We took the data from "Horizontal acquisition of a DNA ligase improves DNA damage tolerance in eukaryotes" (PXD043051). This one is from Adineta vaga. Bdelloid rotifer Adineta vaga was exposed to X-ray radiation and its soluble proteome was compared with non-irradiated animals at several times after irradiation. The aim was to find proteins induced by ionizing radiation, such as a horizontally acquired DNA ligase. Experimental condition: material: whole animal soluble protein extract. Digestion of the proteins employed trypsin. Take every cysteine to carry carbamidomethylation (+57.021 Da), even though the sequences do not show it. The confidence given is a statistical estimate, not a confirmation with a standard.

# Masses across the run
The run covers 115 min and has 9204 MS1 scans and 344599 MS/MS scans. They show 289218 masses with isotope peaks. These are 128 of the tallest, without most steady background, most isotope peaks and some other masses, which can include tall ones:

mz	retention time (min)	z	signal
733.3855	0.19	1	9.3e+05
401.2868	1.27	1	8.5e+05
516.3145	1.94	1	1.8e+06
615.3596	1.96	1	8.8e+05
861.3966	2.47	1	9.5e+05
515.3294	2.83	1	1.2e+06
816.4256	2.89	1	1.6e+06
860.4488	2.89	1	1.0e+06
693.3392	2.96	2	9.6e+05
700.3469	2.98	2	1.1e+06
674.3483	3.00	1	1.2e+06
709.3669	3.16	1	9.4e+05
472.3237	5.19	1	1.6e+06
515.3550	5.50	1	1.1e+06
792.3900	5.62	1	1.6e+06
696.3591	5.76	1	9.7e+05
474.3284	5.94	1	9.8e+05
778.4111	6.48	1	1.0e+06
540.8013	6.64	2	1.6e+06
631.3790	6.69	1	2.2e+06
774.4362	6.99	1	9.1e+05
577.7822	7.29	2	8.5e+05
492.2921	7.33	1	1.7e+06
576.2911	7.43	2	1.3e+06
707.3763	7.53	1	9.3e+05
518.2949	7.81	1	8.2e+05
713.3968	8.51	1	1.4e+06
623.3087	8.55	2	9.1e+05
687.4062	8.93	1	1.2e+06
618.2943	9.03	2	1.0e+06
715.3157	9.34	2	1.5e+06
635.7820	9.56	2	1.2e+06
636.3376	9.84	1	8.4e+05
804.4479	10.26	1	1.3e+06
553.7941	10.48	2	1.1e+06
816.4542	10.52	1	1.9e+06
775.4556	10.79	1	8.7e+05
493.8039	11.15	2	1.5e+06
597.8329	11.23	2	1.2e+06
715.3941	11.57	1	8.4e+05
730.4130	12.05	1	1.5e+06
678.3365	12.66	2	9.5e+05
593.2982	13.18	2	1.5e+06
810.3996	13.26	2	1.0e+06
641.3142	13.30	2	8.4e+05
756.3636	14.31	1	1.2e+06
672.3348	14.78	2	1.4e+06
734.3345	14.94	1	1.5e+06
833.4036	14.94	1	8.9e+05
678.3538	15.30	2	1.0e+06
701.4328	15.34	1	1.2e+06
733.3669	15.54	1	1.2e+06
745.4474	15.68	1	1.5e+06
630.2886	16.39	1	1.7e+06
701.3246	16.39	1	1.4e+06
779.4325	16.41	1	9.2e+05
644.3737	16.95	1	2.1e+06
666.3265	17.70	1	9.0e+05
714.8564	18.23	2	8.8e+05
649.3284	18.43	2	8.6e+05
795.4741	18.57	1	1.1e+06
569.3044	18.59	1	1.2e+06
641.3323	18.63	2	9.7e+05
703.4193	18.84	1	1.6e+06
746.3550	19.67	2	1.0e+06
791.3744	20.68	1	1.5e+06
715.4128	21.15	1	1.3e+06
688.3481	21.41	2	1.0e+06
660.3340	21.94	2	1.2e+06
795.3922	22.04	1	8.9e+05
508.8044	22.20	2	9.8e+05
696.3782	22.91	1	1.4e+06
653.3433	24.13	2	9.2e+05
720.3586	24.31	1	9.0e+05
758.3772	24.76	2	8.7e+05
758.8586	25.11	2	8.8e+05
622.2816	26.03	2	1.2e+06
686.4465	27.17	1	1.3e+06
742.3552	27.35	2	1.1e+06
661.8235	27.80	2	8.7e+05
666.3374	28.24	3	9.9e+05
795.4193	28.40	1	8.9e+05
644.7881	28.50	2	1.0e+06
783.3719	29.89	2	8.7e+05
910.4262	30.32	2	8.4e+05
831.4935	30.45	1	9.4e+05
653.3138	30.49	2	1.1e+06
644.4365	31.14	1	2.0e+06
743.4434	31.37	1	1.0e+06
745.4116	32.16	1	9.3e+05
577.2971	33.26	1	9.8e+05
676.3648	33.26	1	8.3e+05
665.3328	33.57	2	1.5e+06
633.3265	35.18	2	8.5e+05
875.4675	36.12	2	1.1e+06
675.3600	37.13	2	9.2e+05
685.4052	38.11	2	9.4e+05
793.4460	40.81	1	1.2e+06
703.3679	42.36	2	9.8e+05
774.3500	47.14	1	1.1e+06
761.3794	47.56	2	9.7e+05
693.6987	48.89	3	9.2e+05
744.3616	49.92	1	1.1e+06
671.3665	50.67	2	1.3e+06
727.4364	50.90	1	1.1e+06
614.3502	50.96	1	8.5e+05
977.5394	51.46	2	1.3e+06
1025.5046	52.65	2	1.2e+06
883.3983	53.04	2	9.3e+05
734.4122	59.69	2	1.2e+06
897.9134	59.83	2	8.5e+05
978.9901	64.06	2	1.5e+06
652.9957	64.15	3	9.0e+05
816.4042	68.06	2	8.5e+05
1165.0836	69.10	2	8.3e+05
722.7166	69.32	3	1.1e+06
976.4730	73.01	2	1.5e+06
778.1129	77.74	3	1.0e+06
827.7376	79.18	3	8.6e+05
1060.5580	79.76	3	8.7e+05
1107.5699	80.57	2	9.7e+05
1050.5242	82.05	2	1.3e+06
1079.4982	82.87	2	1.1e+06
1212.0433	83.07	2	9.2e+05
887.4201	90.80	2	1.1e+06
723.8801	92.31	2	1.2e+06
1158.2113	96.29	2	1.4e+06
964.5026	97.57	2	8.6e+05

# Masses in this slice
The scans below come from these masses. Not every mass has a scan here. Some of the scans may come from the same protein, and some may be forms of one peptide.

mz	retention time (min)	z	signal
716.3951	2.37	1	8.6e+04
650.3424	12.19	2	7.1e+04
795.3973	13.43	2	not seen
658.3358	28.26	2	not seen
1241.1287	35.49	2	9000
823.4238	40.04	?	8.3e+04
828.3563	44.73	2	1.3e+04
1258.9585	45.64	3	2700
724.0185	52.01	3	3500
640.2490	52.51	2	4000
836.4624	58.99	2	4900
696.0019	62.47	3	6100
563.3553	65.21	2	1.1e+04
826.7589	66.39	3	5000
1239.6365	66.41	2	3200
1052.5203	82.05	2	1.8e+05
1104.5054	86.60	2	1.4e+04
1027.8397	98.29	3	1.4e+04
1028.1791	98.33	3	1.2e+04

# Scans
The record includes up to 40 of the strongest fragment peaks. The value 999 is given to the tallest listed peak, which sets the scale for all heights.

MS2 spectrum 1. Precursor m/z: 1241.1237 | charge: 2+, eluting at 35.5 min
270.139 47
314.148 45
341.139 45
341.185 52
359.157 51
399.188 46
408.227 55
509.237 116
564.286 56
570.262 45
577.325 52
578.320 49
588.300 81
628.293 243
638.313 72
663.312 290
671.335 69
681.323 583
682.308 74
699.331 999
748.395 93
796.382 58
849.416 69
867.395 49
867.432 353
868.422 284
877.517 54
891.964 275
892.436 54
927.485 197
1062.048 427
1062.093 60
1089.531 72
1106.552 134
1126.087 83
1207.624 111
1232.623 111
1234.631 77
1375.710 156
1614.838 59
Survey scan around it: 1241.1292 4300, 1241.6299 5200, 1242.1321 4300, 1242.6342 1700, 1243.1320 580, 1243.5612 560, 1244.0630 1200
Suggested sequence: no confident match

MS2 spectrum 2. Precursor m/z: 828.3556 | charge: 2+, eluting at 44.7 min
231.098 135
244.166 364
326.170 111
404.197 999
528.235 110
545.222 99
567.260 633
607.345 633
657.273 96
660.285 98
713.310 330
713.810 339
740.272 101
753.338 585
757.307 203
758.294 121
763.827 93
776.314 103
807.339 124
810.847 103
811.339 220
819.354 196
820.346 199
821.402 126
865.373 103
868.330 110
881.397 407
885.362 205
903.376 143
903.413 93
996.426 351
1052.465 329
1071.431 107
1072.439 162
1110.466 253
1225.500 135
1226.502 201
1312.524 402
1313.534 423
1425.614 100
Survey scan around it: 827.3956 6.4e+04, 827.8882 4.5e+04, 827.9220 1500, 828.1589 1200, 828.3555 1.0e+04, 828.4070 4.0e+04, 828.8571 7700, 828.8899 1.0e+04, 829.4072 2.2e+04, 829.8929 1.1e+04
Suggested sequence: ETLSDNDQWYCPK (99%)
Source protein: Ubiquitin carboxyl-terminal hydrolase (EDS130_LOCUS7752, A0A813X4X9, Adineta ricciae)
Explained peaks: 231.10 b2+; 244.17 y2+; 326.17 b3-H2O+; 404.20 y3+; 528.24 b5-H2O+; 567.26 y4+; 660.29 b6+; 713.31 y11++; 713.81 y11++ isotope; 753.34 y5+; 757.31 b7-H2O+; 763.83 y12++; 819.35 p-H2O++; 881.40 y6+; 885.36 b8-H2O+; 903.38 b8+; 996.43 y7+; 1071.43 b9-H2O+; 1110.47 y8+; 1225.50 y9+; 1226.50 y9+ isotope; 1312.52 y10+; 1313.53 y10+ isotope; 1425.61 y11+

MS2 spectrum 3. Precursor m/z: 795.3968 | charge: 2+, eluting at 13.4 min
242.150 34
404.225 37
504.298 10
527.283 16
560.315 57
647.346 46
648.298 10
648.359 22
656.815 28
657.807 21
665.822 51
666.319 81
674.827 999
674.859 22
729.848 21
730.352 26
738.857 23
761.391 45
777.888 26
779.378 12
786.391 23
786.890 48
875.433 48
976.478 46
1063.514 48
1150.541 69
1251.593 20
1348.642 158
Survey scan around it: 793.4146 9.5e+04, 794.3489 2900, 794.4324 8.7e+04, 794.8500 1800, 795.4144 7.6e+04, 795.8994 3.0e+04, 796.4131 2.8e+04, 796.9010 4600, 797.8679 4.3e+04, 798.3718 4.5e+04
Suggested sequence: LQPTSSTNNSGVQTR (99%)
Source protein: Ubiquitin carboxyl-terminal hydrolase (EDS130_LOCUS7752, A0A813X4X9, Adineta ricciae)
Explained peaks: 242.15 b2+; 404.23 y3+; 527.28 b5+; 560.32 y5+; 647.35 y6+; 665.82 y13-H2O++; 666.32 y13-NH3++; 674.83 y13++; 729.85 y14-H2O++; 730.35 y14-H2O++ isotope; 738.86 y14++; 761.39 y7+; 786.39 p-H2O++; 786.89 p-NH3++; 875.43 y8+; 976.48 y9+; 1063.51 y10+; 1150.54 y11+; 1251.59 y12+; 1348.64 y13+

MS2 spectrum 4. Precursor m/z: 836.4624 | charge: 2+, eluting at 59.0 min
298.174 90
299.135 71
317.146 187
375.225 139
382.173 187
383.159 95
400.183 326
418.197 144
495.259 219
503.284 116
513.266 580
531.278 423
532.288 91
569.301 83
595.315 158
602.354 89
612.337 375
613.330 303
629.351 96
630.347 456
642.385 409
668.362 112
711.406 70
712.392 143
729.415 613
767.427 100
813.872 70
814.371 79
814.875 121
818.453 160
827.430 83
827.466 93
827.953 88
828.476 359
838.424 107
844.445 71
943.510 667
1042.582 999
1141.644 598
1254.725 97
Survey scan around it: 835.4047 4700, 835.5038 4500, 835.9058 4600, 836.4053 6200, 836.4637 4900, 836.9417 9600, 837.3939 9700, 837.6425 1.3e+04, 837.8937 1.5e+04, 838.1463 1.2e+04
Suggested sequence: TNTTLVVDVSPAVVEK (99%)
Source protein: Ubiquitin carboxyl-terminal hydrolase (EDS130_LOCUS7752, A0A813X4X9, Adineta ricciae)
Explained peaks: 299.14 b3-H2O+; 317.15 b3+; 375.23 y3+; 400.18 b4-H2O+; 418.20 b4+; 503.28 a5+; 513.27 b5-H2O+; 531.28 b5+; 602.35 a6+; 612.34 b6-H2O+; 630.35 b6+; 642.39 y6+; 711.41 b7-H2O+; 712.39 b7-NH3+; 729.42 b7+; 827.47 p-H2O++; 827.95 p-NH3++; 828.48 y8+; 844.45 b8+; 943.51 b9+; 1042.58 y10+; 1141.64 y11+; 1254.73 y12+

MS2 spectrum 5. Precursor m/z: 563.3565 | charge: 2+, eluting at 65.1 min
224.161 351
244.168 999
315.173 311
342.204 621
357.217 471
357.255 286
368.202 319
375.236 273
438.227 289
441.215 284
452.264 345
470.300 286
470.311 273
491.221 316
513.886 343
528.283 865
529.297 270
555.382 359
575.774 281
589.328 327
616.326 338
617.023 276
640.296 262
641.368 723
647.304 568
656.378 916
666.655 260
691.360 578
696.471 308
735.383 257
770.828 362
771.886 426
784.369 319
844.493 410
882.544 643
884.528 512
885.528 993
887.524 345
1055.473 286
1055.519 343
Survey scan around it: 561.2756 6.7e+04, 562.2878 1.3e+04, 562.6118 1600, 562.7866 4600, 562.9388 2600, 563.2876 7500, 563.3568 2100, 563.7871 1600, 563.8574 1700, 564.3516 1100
Suggested sequence: KIDLWLLPK (99%)
Source protein: Ubiquitin carboxyl-terminal hydrolase (EDS130_LOCUS7752, A0A813X4X9, Adineta ricciae)
Explained peaks: 244.17 y2+; 342.20 internal IDL; 357.22 b3+; 357.26 y3+; 470.30 b4+; 528.28 internal IDLW; 656.38 b5+; 882.54 b7+; 884.53 y7+

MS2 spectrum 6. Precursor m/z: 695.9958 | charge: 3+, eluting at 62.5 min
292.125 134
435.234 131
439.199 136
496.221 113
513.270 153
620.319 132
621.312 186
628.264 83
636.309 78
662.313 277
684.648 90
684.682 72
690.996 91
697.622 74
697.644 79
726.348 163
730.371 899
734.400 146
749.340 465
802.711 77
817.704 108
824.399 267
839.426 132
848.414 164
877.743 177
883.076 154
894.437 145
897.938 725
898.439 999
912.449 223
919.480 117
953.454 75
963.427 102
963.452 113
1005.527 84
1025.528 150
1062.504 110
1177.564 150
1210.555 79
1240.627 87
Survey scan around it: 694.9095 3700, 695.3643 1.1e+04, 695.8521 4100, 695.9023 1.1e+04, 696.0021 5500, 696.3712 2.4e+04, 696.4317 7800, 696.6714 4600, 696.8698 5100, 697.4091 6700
Suggested sequence: YQFGMPGKEEGQLWYPR (90%)
Source protein: Uncharacterized protein (EDS130_LOCUS40373, A0A815ABB1, Adineta ricciae)
Explained peaks: 435.23 y3+; 439.20 b3+; 496.22 b4+; 621.31 y4+; 730.37 y12++; 734.40 y5+; 824.40 y14++; 897.94 y15++; 898.44 y15++ isotope; 919.48 y7+; 953.45 y16-NH3++; 1177.56 y9+

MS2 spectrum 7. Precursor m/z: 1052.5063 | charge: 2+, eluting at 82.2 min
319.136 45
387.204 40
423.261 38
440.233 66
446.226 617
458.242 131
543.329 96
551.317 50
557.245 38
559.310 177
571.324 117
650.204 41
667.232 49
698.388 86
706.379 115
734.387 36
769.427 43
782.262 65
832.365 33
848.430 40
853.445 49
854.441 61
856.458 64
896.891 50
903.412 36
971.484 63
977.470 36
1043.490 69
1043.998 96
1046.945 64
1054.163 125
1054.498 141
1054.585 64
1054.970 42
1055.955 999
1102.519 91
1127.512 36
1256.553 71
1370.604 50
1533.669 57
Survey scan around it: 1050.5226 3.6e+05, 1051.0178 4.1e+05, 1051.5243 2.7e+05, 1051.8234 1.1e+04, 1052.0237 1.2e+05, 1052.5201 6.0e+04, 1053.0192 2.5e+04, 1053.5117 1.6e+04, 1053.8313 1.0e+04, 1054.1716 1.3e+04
Suggested sequence: IWSAIYNENCFFLPDSK (99%)
Source protein: Ero1-like protein (OKA104_LOCUS8215, A0A814SC47, Adineta steineri)
Explained peaks: 387.20 b3+; 440.23 b4-H2O+; 446.23 y4+; 458.24 b4+; 543.33 a5+; 559.31 y5+; 571.32 b5+; 706.38 y6+; 734.39 b6+; 848.43 b7+; 853.45 y7+; 977.47 b8+; 1043.49 p-H2O++; 1044.00 p-NH3++; 1127.51 y9+; 1256.55 y10+; 1370.60 y11+; 1533.67 y12+

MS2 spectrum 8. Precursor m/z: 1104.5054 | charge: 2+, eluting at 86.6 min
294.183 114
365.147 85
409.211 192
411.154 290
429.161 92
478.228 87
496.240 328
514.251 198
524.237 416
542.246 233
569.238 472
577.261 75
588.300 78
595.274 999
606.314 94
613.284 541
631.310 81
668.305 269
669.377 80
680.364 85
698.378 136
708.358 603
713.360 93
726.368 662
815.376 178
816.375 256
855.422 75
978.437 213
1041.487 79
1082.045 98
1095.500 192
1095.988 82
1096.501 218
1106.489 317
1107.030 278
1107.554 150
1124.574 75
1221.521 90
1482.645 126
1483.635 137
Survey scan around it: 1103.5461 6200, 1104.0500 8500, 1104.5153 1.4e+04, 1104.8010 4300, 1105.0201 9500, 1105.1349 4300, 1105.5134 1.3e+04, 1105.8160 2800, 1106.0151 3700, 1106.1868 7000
Suggested sequence: EPSDIAIFNNEYFVCDFK (99%)
Source protein: Uncharacterized protein (EDS130_LOCUS40373, A0A815ABB1, Adineta ricciae)
Explained peaks: 294.18 y2+; 409.21 y3+; 411.15 b4-H2O+; 429.16 b4+; 514.25 a5+; 524.24 b5-H2O+; 542.25 b5+; 569.24 y4+; 595.27 b6-H2O+; 613.28 b6+; 668.31 y5+; 708.36 b7-H2O+; 726.37 b7+; 815.38 y6+; 855.42 b8-H2O+; 978.44 y7+; 1095.50 p-H2O++; 1095.99 p-NH3++; 1221.52 y9+; 1482.65 y11+

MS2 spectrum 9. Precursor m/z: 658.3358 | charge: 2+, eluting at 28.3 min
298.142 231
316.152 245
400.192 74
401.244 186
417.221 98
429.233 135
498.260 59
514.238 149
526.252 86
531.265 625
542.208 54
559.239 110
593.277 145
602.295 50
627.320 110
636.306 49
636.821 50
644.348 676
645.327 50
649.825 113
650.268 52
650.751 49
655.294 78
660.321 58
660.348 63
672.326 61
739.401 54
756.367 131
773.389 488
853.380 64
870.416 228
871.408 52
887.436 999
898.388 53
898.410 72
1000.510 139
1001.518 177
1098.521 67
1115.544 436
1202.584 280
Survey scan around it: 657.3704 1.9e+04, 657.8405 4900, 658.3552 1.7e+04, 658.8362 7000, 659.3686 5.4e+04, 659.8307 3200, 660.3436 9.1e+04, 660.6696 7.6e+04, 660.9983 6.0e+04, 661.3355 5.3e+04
Suggested sequence: ISDLNQLNNER (99%)
Source protein: Ero1-like protein (OKA104_LOCUS8215, A0A814SC47, Adineta steineri)
Explained peaks: 298.14 b3-H2O+; 316.15 b3+; 400.19 y3-H2O+; 429.23 b4+; 514.24 y4-H2O+; 526.25 b5-NH3+; 593.28 y10-NH3++; 627.32 y5-H2O+; 645.33 y5+; 649.83 p-NH3++; 756.37 y6-NH3+; 773.39 y6+; 870.42 y7-NH3+; 887.44 y7+; 1000.51 y8+; 1098.52 y9-NH3+; 1115.54 y9+; 1202.58 y10+

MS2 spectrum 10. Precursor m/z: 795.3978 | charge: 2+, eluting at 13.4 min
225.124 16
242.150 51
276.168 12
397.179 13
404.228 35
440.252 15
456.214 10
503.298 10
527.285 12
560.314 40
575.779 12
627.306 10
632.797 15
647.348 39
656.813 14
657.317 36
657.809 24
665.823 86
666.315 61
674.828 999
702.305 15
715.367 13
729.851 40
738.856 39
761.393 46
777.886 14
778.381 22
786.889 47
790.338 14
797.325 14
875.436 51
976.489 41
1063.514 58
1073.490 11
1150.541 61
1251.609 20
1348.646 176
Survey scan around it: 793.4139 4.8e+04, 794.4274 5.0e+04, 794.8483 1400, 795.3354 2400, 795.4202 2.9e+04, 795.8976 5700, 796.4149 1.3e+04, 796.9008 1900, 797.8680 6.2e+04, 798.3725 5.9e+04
Same precursor as scan 3 and at about the same time. The peaks in common include that scan's y8+, y9+, y10+, y11+, y12+, y13+, y13++ and y14++.
Suggested sequence: LQPTSSTNNSGVQTR (99%)
Source protein: Ubiquitin carboxyl-terminal hydrolase (EDS130_LOCUS7752, A0A813X4X9, Adineta ricciae)
Explained peaks: 225.12 b2-NH3+; 242.15 b2+; 276.17 y2+; 404.23 y3+; 440.25 b4+; 503.30 y4+; 527.29 b5+; 560.31 y5+; 575.78 y11++; 647.35 y6+; 665.82 y13-H2O++; 666.32 y13-NH3++; 674.83 y13++; 715.37 b7+; 729.85 y14-H2O++; 738.86 y14++; 761.39 y7+; 786.89 p-NH3++; 875.44 y8+; 976.49 y9+; 1063.51 y10+; 1150.54 y11+; 1251.61 y12+; 1348.65 y13+

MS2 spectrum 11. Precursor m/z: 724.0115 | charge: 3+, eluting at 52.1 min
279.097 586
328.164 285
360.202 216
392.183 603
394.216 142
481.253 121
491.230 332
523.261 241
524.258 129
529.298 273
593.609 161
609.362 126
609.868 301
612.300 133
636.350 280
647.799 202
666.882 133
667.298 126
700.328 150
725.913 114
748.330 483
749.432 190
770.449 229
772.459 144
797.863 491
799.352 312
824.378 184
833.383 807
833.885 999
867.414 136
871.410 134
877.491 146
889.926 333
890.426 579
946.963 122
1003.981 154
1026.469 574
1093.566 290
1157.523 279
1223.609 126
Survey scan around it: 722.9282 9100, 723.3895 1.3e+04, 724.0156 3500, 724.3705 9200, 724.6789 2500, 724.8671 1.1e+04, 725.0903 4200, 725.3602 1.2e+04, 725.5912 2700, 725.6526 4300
Suggested sequence: YDLIAVSNHMGGLGGGHYTAH (99%)
Source protein: Ubiquitin carboxyl-terminal hydrolase (EDS130_LOCUS7752, A0A813X4X9, Adineta ricciae)
Explained peaks: 279.10 b2+; 328.16 y3+; 392.18 b3+; 491.23 y4+; 647.80 y13++; 667.30 y6-H2O+; 748.33 y15++; 797.86 y16++; 799.35 y8+; 824.38 y17-H2O++; 833.38 y17++; 833.89 y17++ isotope; 889.93 y18++; 890.43 y18++ isotope; 1003.98 y20++; 1026.47 y11+; 1157.52 y12+

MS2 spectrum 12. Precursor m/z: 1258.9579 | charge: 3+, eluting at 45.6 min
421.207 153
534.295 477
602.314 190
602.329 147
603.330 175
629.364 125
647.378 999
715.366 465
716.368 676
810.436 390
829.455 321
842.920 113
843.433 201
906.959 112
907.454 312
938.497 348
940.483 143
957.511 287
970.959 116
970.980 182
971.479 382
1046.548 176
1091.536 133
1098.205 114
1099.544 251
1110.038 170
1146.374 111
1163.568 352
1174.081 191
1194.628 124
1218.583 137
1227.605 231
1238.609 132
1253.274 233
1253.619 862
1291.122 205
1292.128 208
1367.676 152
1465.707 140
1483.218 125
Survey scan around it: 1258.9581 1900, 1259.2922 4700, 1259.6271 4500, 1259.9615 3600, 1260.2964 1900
Suggested sequence: no peptide assigned

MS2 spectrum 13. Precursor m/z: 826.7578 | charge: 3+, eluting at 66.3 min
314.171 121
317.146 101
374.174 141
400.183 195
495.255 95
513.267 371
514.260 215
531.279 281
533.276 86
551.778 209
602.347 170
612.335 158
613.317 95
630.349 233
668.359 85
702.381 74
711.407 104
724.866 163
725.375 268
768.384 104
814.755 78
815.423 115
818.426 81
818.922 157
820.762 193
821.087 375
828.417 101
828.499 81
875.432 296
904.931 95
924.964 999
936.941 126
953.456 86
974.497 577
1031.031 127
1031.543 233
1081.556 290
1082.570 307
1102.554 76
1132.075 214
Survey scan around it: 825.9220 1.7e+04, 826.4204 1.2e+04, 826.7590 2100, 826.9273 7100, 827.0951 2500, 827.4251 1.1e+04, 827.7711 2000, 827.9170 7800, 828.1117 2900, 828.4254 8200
Against scan 4, the neutral mass is about 806.34 Da heavier. The peaks in common include that scan's b3+, b5+ and b6+.
Suggested sequence: TNTTLVVDVSPAVVEKYEQEEK (90%)
Source protein: Ubiquitin carboxyl-terminal hydrolase (EDS130_LOCUS7752, A0A813X4X9, Adineta ricciae)
Explained peaks: 314.17 internal VVD; 317.15 b3+; 400.18 b4-H2O+; 513.27 b5-H2O+; 514.26 b5-NH3+; 531.28 b5+; 602.35 a6+; 612.34 b6-H2O+; 613.32 b6-NH3+; 630.35 b6+; 711.41 b7-H2O+; 724.87 y12++; 768.38 y13++; 820.76 p-H2O+++; 821.09 p-NH3+++; 875.43 y15++; 924.96 y16++; 953.46 y7+; 974.50 y17++; 1031.03 y18++; 1081.56 y19++; 1132.08 y20++

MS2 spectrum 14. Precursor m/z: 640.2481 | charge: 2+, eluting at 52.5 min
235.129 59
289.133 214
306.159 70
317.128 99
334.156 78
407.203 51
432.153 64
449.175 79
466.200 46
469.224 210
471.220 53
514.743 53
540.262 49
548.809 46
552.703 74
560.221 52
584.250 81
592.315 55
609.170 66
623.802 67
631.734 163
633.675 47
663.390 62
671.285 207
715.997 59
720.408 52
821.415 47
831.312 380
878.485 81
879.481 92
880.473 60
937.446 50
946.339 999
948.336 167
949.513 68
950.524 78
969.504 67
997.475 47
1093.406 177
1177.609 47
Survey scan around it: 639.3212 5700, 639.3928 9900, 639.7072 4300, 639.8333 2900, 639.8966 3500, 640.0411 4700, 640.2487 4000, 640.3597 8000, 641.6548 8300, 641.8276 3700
Suggested sequence: WFDCSDYMR (99%)
Source protein: Uncharacterized protein (EDS130_LOCUS40373, A0A815ABB1, Adineta ricciae)
Explained peaks: 289.13 y2-NH3+; 306.16 y2+; 334.16 b2+; 449.18 b3+; 469.22 y3+; 584.25 y4+; 631.73 p-NH3++; 671.29 y5+; 831.31 y6+; 946.34 y7+; 1093.41 y8+

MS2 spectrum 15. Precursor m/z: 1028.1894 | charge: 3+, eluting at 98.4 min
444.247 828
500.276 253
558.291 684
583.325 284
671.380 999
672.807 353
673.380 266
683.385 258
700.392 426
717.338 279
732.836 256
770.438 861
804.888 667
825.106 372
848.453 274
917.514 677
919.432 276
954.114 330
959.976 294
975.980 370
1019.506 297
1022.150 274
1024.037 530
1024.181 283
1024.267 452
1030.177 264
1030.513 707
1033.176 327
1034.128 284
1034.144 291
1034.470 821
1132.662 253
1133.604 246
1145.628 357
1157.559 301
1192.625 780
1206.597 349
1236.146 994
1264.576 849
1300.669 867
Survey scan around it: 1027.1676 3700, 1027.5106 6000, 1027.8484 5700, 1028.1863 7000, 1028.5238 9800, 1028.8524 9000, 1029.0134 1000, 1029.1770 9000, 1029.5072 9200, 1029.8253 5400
Suggested sequence: DKIDLFIDCPIYDLDLSQFVLNPAEK via the M+1 peak (40%) / DKIDLFIDCPIYDLDLSQ[Deamidated]FVLNPAEK (15%) / none of these (45%)
The extra dalton could be deamidation or an isotope peak.
Source protein: Ubiquitin carboxyl-terminal hydrolase (EDS130_LOCUS7752, A0A813X4X9, Adineta ricciae), if the peptide is right
Explained peaks (first sequence): 444.25 y4+; 558.29 y5+; 671.38 y6+; 770.44 y7+; 804.89 b13++; 917.51 y8+

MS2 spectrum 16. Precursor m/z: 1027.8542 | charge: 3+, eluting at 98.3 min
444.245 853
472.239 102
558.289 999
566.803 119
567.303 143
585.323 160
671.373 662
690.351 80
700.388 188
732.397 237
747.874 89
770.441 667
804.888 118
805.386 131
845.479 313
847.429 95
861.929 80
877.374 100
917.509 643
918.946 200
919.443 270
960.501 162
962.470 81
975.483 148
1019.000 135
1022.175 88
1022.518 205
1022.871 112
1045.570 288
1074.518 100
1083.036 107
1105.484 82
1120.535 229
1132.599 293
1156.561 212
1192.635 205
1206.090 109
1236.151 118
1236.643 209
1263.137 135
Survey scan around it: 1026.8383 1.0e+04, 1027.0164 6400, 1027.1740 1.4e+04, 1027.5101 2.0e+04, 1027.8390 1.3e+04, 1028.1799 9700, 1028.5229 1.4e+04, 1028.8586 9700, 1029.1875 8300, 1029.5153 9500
Suggested sequence: DKIDLFIDCPIYDLDLSQFVLNPAEK (99%)
Source protein: Ubiquitin carboxyl-terminal hydrolase (EDS130_LOCUS7752, A0A813X4X9, Adineta ricciae)
Explained peaks: 444.25 y4+; 472.24 b4+; 558.29 y5+; 566.80 y10++; 567.30 y10++ isotope; 585.32 b5+; 671.37 y6+; 732.40 b6+; 770.44 y7+; 804.89 b13++; 805.39 b13++ isotope; 845.48 b7+; 917.51 y8+; 918.95 b15++; 919.44 b15++ isotope; 960.50 b8+; 975.48 b16++; 1019.00 b17++; 1022.18 p-NH3+++; 1022.52 p-NH3+++ isotope; 1045.57 y9+; 1074.52 b18-NH3++; 1083.04 b18++; 1120.54 b9+; 1132.60 y10+; 1156.56 b19++; 1206.09 b20++

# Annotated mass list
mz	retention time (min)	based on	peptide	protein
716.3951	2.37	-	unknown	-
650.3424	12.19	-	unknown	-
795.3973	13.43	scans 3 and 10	LQPTSSTNNSGVQTR	Ubiquitin carboxyl-terminal hydrolase (A0A813X4X9)
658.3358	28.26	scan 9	ISDLNQLNNER	Ero1-like protein (A0A814SC47)
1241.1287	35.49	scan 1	unknown	-
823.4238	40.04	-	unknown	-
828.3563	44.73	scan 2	ETLSDNDQWYCPK	Ubiquitin carboxyl-terminal hydrolase (A0A813X4X9)
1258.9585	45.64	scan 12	unknown	-
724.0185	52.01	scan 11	YDLIAVSNHMGGLGGGHYTAH	Ubiquitin carboxyl-terminal hydrolase (A0A813X4X9)
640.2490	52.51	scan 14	WFDCSDYMR	Uncharacterized protein (A0A815ABB1)
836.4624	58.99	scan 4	TNTTLVVDVSPAVVEK	Ubiquitin carboxyl-terminal hydrolase (A0A813X4X9)
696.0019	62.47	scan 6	YQFGMPGKEEGQLWYPR	Uncharacterized protein (A0A815ABB1)
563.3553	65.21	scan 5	KIDLWLLPK	Ubiquitin carboxyl-terminal hydrolase (A0A813X4X9)
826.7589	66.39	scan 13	TNTTLVVDVSPAVVEKYEQEEK	Ubiquitin carboxyl-terminal hydrolase (A0A813X4X9)
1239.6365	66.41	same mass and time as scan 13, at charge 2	TNTTLVVDVSPAVVEKYEQEEK	Ubiquitin carboxyl-terminal hydrolase (A0A813X4X9)
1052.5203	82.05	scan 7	IWSAIYNENCFFLPDSK	Ero1-like protein (A0A814SC47)
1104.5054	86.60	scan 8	EPSDIAIFNNEYFVCDFK	Uncharacterized protein (A0A815ABB1)
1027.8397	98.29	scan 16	DKIDLFIDCPIYDLDLSQFVLNPAEK	Ubiquitin carboxyl-terminal hydrolase (A0A813X4X9)
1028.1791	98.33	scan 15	DKIDLFIDCPIYDLDLSQFVLNPAEK via the M+1 peak (only a guess)	Ubiquitin carboxyl-terminal hydrolase (A0A813X4X9), if the peptide is right

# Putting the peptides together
- Scans 2, 3, 4, 5, 10, 11, 13 and 16: 7 peptides of Ubiquitin carboxyl-terminal hydrolase (EDS130_LOCUS7752, A0A813X4X9, Adineta ricciae). These scans cover residues 639-660, 668-682, 703-715, 725-733, 750-775 and 780-800 of its 872 residues. Scan 15 may belong here too.
- Scans 6, 8 and 14: 3 peptides of Uncharacterized protein (EDS130_LOCUS40373, A0A815ABB1, Adineta ricciae). These scans cover residues 635-651 and 728-754 of its 856 residues.
- Scans 7 and 9: 2 peptides of Ero1-like protein (OKA104_LOCUS8215, A0A814SC47, Adineta steineri). These scans cover residues 44-54 and 206-222 of its 455 residues.